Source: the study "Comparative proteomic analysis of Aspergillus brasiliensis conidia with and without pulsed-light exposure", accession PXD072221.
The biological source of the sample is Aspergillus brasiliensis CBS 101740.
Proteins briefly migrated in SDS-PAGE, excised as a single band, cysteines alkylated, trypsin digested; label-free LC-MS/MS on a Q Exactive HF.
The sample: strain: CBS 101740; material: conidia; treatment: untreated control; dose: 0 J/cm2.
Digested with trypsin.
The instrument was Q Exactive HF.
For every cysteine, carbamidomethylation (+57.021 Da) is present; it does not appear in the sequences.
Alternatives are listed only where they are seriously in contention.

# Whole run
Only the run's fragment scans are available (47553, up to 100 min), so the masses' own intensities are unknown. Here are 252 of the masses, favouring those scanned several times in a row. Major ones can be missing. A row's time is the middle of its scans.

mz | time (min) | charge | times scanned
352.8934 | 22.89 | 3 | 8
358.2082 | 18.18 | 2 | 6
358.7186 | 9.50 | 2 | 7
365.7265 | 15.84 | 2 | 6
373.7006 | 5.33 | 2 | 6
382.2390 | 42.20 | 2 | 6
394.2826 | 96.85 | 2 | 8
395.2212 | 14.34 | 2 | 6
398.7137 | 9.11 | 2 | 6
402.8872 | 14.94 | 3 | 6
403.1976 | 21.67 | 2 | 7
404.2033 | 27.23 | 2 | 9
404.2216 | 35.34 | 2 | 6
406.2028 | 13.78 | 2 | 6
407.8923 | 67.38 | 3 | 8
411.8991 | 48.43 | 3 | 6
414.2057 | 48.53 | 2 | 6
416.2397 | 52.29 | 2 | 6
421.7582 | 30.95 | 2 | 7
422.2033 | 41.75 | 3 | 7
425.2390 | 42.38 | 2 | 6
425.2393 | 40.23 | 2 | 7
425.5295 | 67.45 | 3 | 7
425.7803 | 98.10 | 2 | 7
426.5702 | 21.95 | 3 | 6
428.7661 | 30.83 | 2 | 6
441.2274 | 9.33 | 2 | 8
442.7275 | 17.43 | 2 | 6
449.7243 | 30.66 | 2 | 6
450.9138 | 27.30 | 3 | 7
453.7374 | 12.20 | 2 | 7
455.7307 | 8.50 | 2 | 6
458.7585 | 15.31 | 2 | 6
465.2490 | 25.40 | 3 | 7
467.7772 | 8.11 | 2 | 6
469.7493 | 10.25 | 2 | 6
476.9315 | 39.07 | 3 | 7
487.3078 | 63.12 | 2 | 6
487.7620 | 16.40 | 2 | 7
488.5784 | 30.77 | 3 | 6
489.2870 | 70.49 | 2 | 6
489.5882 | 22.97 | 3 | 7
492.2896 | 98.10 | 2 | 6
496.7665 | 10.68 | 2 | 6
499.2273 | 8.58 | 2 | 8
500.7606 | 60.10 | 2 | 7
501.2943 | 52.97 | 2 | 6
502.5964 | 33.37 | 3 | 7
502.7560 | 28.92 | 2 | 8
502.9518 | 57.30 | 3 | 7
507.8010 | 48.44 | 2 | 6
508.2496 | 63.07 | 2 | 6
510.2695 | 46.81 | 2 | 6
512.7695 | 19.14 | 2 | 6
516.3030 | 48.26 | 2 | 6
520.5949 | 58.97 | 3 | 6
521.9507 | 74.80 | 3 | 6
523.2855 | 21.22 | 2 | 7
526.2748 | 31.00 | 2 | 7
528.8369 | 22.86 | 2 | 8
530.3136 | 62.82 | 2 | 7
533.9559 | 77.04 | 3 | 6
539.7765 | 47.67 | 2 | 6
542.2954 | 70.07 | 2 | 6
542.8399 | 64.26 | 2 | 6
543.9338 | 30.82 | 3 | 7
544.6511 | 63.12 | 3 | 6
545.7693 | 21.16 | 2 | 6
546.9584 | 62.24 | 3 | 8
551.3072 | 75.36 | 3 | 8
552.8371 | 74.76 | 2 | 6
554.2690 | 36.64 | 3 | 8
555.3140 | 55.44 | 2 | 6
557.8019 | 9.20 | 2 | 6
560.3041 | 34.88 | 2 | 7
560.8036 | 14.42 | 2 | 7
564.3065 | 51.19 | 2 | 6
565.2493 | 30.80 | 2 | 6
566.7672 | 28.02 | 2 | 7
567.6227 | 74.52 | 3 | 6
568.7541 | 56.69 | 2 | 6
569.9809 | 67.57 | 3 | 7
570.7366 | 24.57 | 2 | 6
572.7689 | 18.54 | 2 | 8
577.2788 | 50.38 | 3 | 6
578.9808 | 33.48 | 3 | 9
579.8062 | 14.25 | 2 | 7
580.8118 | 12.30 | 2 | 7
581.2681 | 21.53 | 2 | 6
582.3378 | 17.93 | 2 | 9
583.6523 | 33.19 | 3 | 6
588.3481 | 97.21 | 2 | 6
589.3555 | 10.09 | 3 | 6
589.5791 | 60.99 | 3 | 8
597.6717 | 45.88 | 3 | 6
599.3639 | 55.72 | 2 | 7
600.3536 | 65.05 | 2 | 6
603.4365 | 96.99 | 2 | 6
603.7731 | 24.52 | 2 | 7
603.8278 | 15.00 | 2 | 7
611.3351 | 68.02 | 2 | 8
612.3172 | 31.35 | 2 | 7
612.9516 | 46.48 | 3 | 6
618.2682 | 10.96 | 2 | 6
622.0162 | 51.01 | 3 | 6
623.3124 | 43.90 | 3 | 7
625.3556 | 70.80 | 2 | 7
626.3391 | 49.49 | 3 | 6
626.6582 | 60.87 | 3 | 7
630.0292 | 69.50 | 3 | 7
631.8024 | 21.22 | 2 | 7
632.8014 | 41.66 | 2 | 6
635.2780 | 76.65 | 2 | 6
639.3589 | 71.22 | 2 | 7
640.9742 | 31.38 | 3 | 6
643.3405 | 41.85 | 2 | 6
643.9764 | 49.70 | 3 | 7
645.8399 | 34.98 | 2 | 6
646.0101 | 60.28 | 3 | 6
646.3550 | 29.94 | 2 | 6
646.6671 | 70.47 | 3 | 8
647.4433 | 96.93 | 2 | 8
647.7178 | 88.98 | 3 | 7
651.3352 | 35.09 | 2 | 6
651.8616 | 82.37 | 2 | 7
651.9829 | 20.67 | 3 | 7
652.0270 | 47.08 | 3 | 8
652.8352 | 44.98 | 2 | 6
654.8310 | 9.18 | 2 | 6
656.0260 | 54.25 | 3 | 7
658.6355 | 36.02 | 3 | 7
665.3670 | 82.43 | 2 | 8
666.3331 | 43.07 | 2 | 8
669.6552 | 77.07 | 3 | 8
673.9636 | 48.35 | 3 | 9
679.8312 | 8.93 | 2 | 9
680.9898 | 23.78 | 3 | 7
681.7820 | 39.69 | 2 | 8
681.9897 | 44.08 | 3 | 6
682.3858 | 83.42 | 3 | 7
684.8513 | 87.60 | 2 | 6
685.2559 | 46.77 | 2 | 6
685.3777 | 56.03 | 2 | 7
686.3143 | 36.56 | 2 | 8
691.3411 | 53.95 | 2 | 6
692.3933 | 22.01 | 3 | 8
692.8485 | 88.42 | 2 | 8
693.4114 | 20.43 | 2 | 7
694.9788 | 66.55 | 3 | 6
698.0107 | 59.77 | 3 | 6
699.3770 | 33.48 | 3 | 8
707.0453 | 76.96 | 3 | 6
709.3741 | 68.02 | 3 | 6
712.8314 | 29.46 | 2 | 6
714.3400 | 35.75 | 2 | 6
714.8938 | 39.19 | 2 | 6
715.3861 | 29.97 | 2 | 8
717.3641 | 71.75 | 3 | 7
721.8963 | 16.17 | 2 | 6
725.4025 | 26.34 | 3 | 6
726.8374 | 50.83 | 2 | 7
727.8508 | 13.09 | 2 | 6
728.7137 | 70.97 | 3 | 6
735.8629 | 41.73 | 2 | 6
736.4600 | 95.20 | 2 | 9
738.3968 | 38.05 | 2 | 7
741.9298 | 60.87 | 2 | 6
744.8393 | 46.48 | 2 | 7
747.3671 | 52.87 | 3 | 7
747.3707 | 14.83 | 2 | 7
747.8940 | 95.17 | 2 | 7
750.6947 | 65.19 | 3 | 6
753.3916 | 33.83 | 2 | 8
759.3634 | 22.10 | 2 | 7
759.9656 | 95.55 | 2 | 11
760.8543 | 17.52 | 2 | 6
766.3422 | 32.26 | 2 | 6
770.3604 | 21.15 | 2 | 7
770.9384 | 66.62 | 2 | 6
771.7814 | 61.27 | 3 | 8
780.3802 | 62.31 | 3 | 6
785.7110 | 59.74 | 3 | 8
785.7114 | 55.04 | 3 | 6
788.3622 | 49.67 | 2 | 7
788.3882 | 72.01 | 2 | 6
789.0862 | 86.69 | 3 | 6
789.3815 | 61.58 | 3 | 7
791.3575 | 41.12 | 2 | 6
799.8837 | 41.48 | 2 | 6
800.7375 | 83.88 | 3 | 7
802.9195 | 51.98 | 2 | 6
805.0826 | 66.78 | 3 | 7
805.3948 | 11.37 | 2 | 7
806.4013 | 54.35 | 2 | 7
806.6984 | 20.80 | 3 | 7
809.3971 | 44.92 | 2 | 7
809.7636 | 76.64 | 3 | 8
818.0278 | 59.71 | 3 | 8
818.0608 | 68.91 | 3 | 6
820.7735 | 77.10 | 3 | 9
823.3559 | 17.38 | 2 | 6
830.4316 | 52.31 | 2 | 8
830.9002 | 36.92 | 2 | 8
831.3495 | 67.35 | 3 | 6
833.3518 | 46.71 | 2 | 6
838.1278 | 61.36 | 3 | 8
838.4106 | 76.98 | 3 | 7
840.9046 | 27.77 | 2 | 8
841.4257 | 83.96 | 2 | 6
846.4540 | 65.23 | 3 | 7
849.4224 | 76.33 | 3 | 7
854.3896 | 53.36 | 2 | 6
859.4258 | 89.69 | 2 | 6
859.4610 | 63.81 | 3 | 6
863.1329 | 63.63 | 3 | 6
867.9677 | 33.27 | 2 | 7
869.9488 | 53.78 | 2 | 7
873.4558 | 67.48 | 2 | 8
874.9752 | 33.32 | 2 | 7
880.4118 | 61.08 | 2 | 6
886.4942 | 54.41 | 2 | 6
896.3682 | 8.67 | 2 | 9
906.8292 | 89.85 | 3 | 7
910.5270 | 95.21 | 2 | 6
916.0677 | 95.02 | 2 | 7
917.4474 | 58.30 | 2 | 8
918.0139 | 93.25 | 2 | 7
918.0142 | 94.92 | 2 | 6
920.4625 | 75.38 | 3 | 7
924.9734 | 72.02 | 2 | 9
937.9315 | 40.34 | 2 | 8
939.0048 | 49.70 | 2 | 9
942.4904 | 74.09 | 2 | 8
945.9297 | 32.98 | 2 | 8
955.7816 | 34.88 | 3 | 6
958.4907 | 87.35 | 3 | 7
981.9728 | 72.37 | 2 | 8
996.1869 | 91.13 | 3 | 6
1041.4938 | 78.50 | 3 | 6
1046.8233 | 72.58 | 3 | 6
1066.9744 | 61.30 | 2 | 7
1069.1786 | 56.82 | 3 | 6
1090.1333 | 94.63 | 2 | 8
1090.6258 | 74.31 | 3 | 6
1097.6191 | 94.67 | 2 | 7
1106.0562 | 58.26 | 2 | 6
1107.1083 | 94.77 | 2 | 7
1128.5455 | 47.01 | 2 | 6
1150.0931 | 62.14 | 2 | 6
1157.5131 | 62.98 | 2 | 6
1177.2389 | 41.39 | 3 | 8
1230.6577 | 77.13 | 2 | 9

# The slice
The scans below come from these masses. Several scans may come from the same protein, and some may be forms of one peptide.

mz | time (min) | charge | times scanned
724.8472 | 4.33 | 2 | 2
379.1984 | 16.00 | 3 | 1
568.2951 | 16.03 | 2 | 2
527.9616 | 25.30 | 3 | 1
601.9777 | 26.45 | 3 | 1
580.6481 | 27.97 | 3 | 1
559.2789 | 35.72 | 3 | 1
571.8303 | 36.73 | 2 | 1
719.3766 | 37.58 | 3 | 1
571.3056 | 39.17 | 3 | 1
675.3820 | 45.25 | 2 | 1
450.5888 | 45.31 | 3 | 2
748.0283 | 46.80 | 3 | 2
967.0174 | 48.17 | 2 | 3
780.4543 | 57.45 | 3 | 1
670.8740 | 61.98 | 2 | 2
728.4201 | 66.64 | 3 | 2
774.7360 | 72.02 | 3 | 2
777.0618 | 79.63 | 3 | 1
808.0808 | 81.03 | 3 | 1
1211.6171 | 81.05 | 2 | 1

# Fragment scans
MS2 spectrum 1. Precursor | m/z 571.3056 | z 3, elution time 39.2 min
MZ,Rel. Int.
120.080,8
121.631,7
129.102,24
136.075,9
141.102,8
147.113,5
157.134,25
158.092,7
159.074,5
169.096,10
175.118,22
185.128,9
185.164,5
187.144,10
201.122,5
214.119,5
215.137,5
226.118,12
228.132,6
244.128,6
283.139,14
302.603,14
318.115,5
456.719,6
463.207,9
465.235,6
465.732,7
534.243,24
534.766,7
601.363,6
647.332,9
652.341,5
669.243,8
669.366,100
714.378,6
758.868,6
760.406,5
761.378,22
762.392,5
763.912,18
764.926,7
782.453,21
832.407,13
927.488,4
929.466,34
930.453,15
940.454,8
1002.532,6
Peak annotations:
175.118,y1 +R
463.207,y3 +QC
534.243,y4 +A
647.332,y5 +L
761.378,y6 +N
832.407,y7 +A
929.466,y8 +P
465.235,y8^2
669.366,b6
782.453,b7 +I
158.092,y1-NH3
456.719,y8-NH3^2
652.341,b6-NH3
141.102,internal-PA-CO
157.134,internal-LA-CO
169.096,internal-PA
185.128,internal-LA
214.119,internal-VN
283.139,internal-PAN
465.732,y8^2 iso1
Peptide: RIVNADIPANLAQCR selected as M+1
Match probability: 99%
Source protein: Clp R domain-containing protein (ASPBRDRAFT_442369, A0A1L9URA5)

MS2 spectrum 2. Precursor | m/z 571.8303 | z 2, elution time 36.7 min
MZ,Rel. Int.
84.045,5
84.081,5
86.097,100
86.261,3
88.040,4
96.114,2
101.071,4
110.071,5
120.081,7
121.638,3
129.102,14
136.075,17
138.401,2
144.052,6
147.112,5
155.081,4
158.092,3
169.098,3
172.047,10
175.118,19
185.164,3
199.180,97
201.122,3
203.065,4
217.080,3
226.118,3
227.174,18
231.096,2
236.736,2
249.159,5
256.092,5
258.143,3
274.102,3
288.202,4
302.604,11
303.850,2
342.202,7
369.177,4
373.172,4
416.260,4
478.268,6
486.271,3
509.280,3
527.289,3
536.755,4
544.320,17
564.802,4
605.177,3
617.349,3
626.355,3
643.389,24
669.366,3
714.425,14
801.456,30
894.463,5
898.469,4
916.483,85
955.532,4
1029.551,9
Peak annotations:
175.118,y1 +R
288.202,y2 +I
416.260,y3 +Q
544.320,y4 +Q
643.389,y5 +V
714.425,y6 +A
801.456,y7 +S
916.483,y8 +D
227.174,b2 +LI
342.202,b3 +D
158.092,y1-NH3
527.289,y4-NH3
626.355,y5-NH3
898.469,y8-H2O
199.180,a2
203.065,internal-DS
256.092,internal-DSA-H2O
258.143,internal-SAV
274.102,internal-DSA
373.172,internal-DSAV
84.045,Q-NH3 immonium
86.097,L/I immonium
88.040,D immonium
101.071,Q immonium
Peptide: LIDSAVQQIR
Match probability: 99%
Source protein: Clp R domain-containing protein (ASPBRDRAFT_442369, A0A1L9URA5)

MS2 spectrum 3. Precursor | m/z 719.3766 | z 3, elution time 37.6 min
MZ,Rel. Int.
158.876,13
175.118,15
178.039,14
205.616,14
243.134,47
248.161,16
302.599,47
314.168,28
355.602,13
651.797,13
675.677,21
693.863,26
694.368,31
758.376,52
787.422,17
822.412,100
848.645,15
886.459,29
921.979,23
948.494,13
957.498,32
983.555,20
Peak annotations:
175.118,y1 +R
693.863,y12^2
758.376,y13^2 +E
822.412,y14^2 +Q
886.459,y15^2 +K
921.979,y16^2 +A
957.498,y17^2 +A
243.134,b2 +LE
314.168,b3 +A
948.494,y17-H2O^2
694.368,y12^2 iso1
Peptide: LEAAKQEAANVAE[+14.0157]ELRPM[+15.9949]R
Match probability: 15%
Competing matches: LEAAKQEAANVAEE[+14.0157]LRPM[+15.9949]R 15%; LEAAKQEAANVAEELR[+14.0157]PM[+15.9949]R 10%
Source protein: Clp R domain-containing protein (ASPBRDRAFT_442369, A0A1L9URA5), if the peptide is right

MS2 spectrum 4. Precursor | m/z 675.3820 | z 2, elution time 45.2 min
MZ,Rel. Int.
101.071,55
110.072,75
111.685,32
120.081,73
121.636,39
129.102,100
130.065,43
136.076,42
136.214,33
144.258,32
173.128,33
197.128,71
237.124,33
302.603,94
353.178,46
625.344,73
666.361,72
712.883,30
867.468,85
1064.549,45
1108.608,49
Peak annotations:
625.344,y5
867.468,y7 +EI
1108.608,y9 +QI
353.178,b3-NH3
101.071,a1
110.072,H immonium
Peptide: QLQIEIHALER
Match probability: 90%
Source protein: Clp R domain-containing protein (ASPBRDRAFT_442369, A0A1L9URA5)

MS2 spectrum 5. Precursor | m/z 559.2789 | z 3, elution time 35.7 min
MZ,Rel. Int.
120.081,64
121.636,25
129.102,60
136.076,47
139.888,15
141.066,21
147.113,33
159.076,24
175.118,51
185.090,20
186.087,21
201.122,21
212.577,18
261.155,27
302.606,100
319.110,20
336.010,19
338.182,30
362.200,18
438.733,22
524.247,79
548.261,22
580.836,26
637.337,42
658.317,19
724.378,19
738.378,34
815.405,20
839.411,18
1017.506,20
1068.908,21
Peak annotations:
175.118,y1 +R
338.182,y2 +Y
524.247,y4 +GE
738.378,y6 +TL
186.087,b2 +GQ
136.076,Y immonium
Peptide: GQLHCIGATTLGEYR
Match probability: 99%
Source protein: Clp R domain-containing protein (ASPBRDRAFT_442369, A0A1L9URA5)

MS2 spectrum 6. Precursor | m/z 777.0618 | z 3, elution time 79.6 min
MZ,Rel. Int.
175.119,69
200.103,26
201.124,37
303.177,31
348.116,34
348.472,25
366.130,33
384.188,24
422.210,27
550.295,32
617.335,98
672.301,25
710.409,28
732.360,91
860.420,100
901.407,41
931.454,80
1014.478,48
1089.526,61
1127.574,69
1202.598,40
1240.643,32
Peak annotations:
175.119,y1 +R
303.177,y2 +Q
617.335,y5 +SQV
732.360,y6 +D
860.420,y7 +Q
931.454,y8 +A
1089.526,y10 +SA
1202.598,y11 +L
366.130,b3 +DSY
901.407,b8
1014.478,b9 +L
1127.574,b10 +I
1240.643,b11 +L
348.116,b3-H2O
200.103,internal-AQ
201.124,internal-LS
Peptide: DSYVAIDHLILSAAQDSQVQR
Match probability: 99%
Source protein: Clp R domain-containing protein (ASPBRDRAFT_442369, A0A1L9URA5)

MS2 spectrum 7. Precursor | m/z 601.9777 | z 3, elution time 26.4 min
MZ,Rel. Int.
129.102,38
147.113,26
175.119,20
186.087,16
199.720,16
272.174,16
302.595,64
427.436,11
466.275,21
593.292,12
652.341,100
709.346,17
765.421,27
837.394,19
Compared with scan 5, this peptide measures about 128.10 Da heavier. The peaks in common include scan 5's b2. Moved by the same mass: that scan's y2 to 466.275 (y3 here), y4 to 652.341 (y5 here).
Peak annotations:
147.113,y1 +K
466.275,y3 +YR
652.341,y5 +GE
765.421,y6 +L
186.087,b2 +GQ
709.346,b6
837.394,b8 +GA
129.102,y1-H2O
Peptide: GQLHCIGATTLGEYRK
Match probability: 90%
Source protein: Clp R domain-containing protein (ASPBRDRAFT_442369, A0A1L9URA5)

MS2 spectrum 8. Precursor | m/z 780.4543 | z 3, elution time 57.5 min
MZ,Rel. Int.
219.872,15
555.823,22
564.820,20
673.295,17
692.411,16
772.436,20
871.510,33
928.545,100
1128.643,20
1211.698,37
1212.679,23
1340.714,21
Peak annotations:
928.545,y8
1211.698,y11 +PSV
1340.714,y12 +E
772.436,b6
871.510,b7 +V
1128.643,b9 +KE
564.820,b9^2
555.823,b9-H2O^2
Peptide: RFQQVLVKEPSVPETISILR
Match probability: 60%
Source protein: Clp R domain-containing protein (ASPBRDRAFT_442369, A0A1L9URA5), if the peptide is right

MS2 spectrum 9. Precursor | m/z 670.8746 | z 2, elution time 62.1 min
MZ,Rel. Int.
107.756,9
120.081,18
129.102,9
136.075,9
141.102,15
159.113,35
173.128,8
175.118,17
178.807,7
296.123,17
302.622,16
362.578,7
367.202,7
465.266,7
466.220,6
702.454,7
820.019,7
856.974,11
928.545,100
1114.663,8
Peak annotations:
175.118,y1 +R
702.454,y6
928.545,y8 +PE
1114.663,y10 +SV
296.123,b3-H2O
Peptide: EPSVPETISILR
Match probability: 90%
Source protein: Clp R domain-containing protein (ASPBRDRAFT_442369, A0A1L9URA5)

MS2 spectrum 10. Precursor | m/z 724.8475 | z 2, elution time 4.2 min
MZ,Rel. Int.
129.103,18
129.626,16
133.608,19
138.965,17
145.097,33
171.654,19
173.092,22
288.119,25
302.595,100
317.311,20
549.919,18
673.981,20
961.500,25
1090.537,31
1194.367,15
Peak annotations:
961.500,y8
1090.537,y9 +E
173.092,b2 +TA
288.119,b3 +D
129.103,y1-H2O
145.097,a2
Peptide: TADAESENENLKK
Match probability: 90%
Source protein: Clp R domain-containing protein (ASPBRDRAFT_442369, A0A1L9URA5)

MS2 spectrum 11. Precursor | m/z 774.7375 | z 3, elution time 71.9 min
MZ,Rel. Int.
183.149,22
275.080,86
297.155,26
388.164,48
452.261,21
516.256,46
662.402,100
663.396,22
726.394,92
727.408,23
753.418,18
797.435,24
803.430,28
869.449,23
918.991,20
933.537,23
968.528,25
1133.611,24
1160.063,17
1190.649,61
Peak annotations:
1190.649,y11
803.430,y15^2
275.080,b2 +NC
388.164,b3 +I
Peptide: NCIVVMTSNLGAEFLARPTTK
Match probability: 90%
Source protein: Clp R domain-containing protein (ASPBRDRAFT_442369, A0A1L9URA5)

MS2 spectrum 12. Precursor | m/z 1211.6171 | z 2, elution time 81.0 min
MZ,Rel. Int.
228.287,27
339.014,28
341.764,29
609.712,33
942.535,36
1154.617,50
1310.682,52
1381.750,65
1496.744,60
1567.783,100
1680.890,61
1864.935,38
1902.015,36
Peak annotations:
942.535,y8
1154.617,y10 +PD
1310.682,y12 +VG
1381.750,y13 +A
1496.744,y14 +D
1567.783,y15 +A
1680.890,y16 +L
Peptide: QGDAGEALLADAVGPDQINEIVAR
Match probability: 90%
Source protein: Clp R domain-containing protein (ASPBRDRAFT_442369, A0A1L9URA5)

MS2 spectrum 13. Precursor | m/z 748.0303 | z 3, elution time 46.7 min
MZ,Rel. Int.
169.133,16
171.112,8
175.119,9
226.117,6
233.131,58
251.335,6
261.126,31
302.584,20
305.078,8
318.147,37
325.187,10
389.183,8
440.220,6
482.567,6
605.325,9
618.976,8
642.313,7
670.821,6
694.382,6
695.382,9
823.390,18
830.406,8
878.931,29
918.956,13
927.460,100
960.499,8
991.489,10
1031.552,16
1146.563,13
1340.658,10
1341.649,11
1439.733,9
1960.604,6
Peak annotations:
175.119,y1 +R
605.325,y5
960.499,y9
1031.552,y10 +A
1146.563,y11 +D
642.313,y12^2 +H
1340.658,y13 +G
670.821,y13^2
1439.733,y14 +V
830.406,y16^2 +GY
878.931,y17^2 +P
927.460,y18^2 +P
991.489,y20^2 +GA
261.126,b2 +M[+15.9949]I
318.147,b3 +G
389.183,b4 +A
918.956,y18-NH3^2
325.187,b4-CH4SO
233.131,a2
171.112,internal-IG
226.117,internal-GAP
Peptide: M[+15.9949]IGAPPGYVGHDAGGQLTESLR
Match probability: 90%
Source protein: Clp R domain-containing protein (ASPBRDRAFT_442369, A0A1L9URA5)

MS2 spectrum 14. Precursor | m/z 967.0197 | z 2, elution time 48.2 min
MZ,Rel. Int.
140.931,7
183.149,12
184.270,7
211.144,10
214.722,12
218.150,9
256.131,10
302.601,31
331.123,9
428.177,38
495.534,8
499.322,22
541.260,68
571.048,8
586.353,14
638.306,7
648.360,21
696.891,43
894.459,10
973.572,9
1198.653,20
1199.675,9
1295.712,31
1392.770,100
Peak annotations:
218.150,y2 +AK
499.322,y5 +PAL
586.353,y6 +S
1198.653,y12
1295.712,y13 +P
648.360,y13^2
1392.770,y14 +P
696.891,y14^2
211.144,b2 +LP
541.260,b5 +SQD
638.306,b6 +P
183.149,a2
256.131,internal-SPA
331.123,internal-SQD
428.177,internal-PSQD
Peptide: LPSQDPPPETVSVSPALAK
Match probability: 90%
Source protein: Clp R domain-containing protein (ASPBRDRAFT_442369, A0A1L9URA5)

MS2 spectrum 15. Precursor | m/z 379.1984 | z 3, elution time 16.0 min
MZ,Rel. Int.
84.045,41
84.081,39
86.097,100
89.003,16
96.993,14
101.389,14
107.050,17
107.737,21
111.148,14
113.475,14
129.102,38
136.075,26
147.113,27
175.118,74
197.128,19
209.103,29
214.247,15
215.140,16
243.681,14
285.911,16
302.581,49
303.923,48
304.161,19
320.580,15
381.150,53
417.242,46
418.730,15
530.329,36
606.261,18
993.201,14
Peak annotations:
175.118,y1 +R
304.161,y2 +E
417.242,y3 +L
530.329,y4 +L
209.103,b2 +AH
381.150,b4 +GD
606.261,b6 +PQ
84.045,E-H2O immonium
86.097,L/I immonium
Peptide: AHGDPQLLER
Match probability: 99%
Source protein: Clp R domain-containing protein (ASPBRDRAFT_442369, A0A1L9URA5)

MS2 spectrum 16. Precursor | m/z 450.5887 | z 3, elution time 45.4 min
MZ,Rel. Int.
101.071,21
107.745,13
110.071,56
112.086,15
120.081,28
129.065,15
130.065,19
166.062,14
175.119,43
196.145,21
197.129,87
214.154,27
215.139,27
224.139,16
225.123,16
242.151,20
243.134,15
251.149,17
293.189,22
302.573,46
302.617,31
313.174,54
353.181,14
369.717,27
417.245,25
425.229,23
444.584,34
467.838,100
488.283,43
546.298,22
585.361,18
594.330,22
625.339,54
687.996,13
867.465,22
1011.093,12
Peak annotations:
175.119,y1 +R
417.245,y3 +LE
488.283,y4 +A
625.339,y5 +H
313.174,y5^2
369.717,y6^2 +I
867.465,y7 +E
242.151,b2 +QL
425.229,y7-H2O^2
546.298,y9-NH3^2
224.139,b2-H2O
225.123,b2-NH3
353.181,b3-NH3
594.330,b5-H2O
101.071,a1
214.154,a2
444.584,parent-H2O^3
215.139,internal-IE-CO
243.134,internal-IE
251.149,internal-IH
110.071,H immonium
112.086,R-NH3 immonium
Peptide: QLQIEIHALER
Match probability: 99%
Source protein: Clp R domain-containing protein (ASPBRDRAFT_442369, A0A1L9URA5)

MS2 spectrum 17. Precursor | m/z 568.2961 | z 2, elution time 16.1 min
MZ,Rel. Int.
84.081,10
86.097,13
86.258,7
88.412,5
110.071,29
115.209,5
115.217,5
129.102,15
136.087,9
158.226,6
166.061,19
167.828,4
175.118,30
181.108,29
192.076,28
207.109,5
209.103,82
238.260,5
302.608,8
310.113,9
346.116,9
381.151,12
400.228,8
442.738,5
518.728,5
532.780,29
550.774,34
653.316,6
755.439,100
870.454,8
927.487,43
The same neutral mass as scan 15, at another charge and at about the same time. Shared peaks include that scan's b2, b4 and y1.
Peak annotations:
175.118,y1 +R
755.439,y6
927.487,y8 +GD
532.780,y9^2 +H
209.103,b2 +AH
381.151,b4 +GD
181.108,a2
310.113,internal-HGD
86.097,L/I immonium
110.071,H immonium
Peptide: AHGDPQLLER
Match probability: 99%
Source protein: Clp R domain-containing protein (ASPBRDRAFT_442369, A0A1L9URA5)

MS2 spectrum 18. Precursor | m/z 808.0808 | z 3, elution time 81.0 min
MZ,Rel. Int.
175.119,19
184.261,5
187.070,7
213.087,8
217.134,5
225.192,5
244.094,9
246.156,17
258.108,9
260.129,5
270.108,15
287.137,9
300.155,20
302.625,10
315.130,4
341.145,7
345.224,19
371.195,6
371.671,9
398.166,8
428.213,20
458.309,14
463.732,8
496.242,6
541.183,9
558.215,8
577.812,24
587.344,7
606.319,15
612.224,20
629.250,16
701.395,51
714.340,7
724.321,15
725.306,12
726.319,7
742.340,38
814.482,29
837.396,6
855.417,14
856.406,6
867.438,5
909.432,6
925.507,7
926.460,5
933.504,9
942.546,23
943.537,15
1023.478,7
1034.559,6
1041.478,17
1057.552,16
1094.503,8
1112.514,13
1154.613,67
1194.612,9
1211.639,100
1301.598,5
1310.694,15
The same neutral mass as scan 12, at another charge and at about the same time. Shared peaks include scan 12's y8, y10 and y12.
Peak annotations:
175.119,y1 +R
246.156,y2 +A
345.224,y3 +V
458.309,y4 +I
587.344,y5 +E
701.395,y6 +N
814.482,y7 +I
942.546,y8 +Q
1057.552,y9 +D
1154.613,y10 +P
577.812,y10^2
1211.639,y11 +G
606.319,y11^2
1310.694,y12 +V
558.215,b6
629.250,b7 +A
742.340,b8 +L
855.417,b9 +L
926.460,b10 +A
1041.478,b11 +D
1112.514,b12 +A
925.507,y8-NH3
1194.612,y11-NH3
541.183,b6-NH3
612.224,b7-NH3
724.321,b8-H2O
725.306,b8-NH3
837.396,b9-H2O
909.432,b10-NH3
1023.478,b11-H2O
1094.503,b12-H2O
714.340,a8
187.070,internal-DA
213.087,internal-PD
244.094,internal-DQ
258.108,internal-AGE
270.108,internal-GPD
300.155,internal-LAD
341.145,internal-PDQ
398.166,internal-GPDQ
Peptide: QGDAGEALLADAVGPDQINEIVAR
Match probability: 99%
Source protein: Clp R domain-containing protein (ASPBRDRAFT_442369, A0A1L9URA5)

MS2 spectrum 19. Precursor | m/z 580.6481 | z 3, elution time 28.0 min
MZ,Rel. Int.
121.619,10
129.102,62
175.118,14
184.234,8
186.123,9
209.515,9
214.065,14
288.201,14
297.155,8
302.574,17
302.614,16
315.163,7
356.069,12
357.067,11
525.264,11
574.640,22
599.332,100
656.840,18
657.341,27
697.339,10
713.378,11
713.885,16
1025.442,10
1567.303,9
Peak annotations:
175.118,y1 +R
288.201,y2 +I
599.332,y10^2
656.840,y11^2 +D
713.378,y12^2 +I
315.163,b3 +EGK
297.155,b3-H2O
525.264,b5-H2O
574.640,parent-H2O^3
186.123,internal-GK
657.341,y11^2 iso1
713.885,y12^2 iso1
Peptide: EGKIDPVIGREEEIR
Match probability: 90%
Source protein: Clp R domain-containing protein (ASPBRDRAFT_442369, A0A1L9URA5)

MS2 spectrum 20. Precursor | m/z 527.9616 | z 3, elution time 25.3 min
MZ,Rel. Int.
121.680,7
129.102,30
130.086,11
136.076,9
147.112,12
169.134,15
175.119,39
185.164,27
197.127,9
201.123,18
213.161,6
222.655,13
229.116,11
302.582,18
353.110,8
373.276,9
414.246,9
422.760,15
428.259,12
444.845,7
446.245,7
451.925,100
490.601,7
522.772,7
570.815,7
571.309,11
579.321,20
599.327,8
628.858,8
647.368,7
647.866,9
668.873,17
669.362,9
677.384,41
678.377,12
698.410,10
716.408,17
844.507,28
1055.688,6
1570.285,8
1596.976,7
Peak annotations:
175.119,y1 +R
222.655,y3^2 +IR
522.772,y8^2
579.321,y9^2 +I
628.858,y10^2 +V
677.384,y11^2 +P
451.925,y11^3
229.116,b2 +ID
570.815,y9-NH3^2
668.873,y11-NH3^2
201.123,a2
Peptide: IDPVIGREEEIRR
Match probability: 99%
Source protein: Clp R domain-containing protein (ASPBRDRAFT_442369, A0A1L9URA5)

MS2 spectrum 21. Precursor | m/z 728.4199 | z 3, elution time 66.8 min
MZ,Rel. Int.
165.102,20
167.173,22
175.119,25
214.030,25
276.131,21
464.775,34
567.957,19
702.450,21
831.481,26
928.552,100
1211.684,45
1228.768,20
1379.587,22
Compared with scan 9, the neutral mass is about 842.50 Da heavier. The peaks in common include that scan's y1, y6 and y8.
Peak annotations:
175.119,y1 +R
702.450,y6
831.481,y7 +E
928.552,y8 +P
464.775,y8^2
1211.684,y11 +PSV
276.131,b2 +FQ
Peptide: FQQVLVKEPSVPETISILR
Match probability: 90%
Source protein: Clp R domain-containing protein (ASPBRDRAFT_442369, A0A1L9URA5)

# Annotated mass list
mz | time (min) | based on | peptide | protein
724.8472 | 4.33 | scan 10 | TADAESENENLKK | Clp R domain-containing protein (A0A1L9URA5)
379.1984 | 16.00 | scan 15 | AHGDPQLLER | Clp R domain-containing protein (A0A1L9URA5)
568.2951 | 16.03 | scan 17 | AHGDPQLLER | Clp R domain-containing protein (A0A1L9URA5)
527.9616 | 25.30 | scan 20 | IDPVIGREEEIRR | Clp R domain-containing protein (A0A1L9URA5)
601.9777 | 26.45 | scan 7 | GQLHCIGATTLGEYRK | Clp R domain-containing protein (A0A1L9URA5)
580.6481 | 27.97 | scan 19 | EGKIDPVIGREEEIR | Clp R domain-containing protein (A0A1L9URA5)
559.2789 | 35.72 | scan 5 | GQLHCIGATTLGEYR | Clp R domain-containing protein (A0A1L9URA5)
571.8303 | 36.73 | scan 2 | LIDSAVQQIR | Clp R domain-containing protein (A0A1L9URA5)
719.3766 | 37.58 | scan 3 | LEAAKQEAANVAE[+14.0157]ELRPM[+15.9949]R (only a guess) | Clp R domain-containing protein (A0A1L9URA5), if the peptide is right
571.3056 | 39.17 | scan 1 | RIVNADIPANLAQCR selected as M+1 | Clp R domain-containing protein (A0A1L9URA5)
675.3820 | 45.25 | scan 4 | QLQIEIHALER | Clp R domain-containing protein (A0A1L9URA5)
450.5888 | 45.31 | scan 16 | QLQIEIHALER | Clp R domain-containing protein (A0A1L9URA5)
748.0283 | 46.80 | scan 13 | M[+15.9949]IGAPPGYVGHDAGGQLTESLR | Clp R domain-containing protein (A0A1L9URA5)
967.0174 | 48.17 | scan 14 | LPSQDPPPETVSVSPALAK | Clp R domain-containing protein (A0A1L9URA5)
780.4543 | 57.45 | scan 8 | RFQQVLVKEPSVPETISILR (uncertain) | Clp R domain-containing protein (A0A1L9URA5), if the peptide is right
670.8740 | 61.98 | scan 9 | EPSVPETISILR | Clp R domain-containing protein (A0A1L9URA5)
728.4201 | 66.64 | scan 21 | FQQVLVKEPSVPETISILR | Clp R domain-containing protein (A0A1L9URA5)
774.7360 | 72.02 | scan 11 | NCIVVMTSNLGAEFLARPTTK | Clp R domain-containing protein (A0A1L9URA5)
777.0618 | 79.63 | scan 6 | DSYVAIDHLILSAAQDSQVQR | Clp R domain-containing protein (A0A1L9URA5)
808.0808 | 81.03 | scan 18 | QGDAGEALLADAVGPDQINEIVAR | Clp R domain-containing protein (A0A1L9URA5)
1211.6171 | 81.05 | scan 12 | QGDAGEALLADAVGPDQINEIVAR | Clp R domain-containing protein (A0A1L9URA5)

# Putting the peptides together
- Scans 1, 2, 4, 5, 6, 7, 9, 10, 11, 12, 13, 14, 15, 16, 17, 18, 19, 20 and 21: 16 peptides of Clp R domain-containing protein (ASPBRDRAFT_442369, A0A1L9URA5). These scans cover residues 72-81, 90-108, 122-142, 154-163, 172-184, 195-210, 243-257, 328-343, 355-373, 443-453, 553-576, 679-700 and 744-764 of its 929 residues. Scans 3 and 8 may belong here too.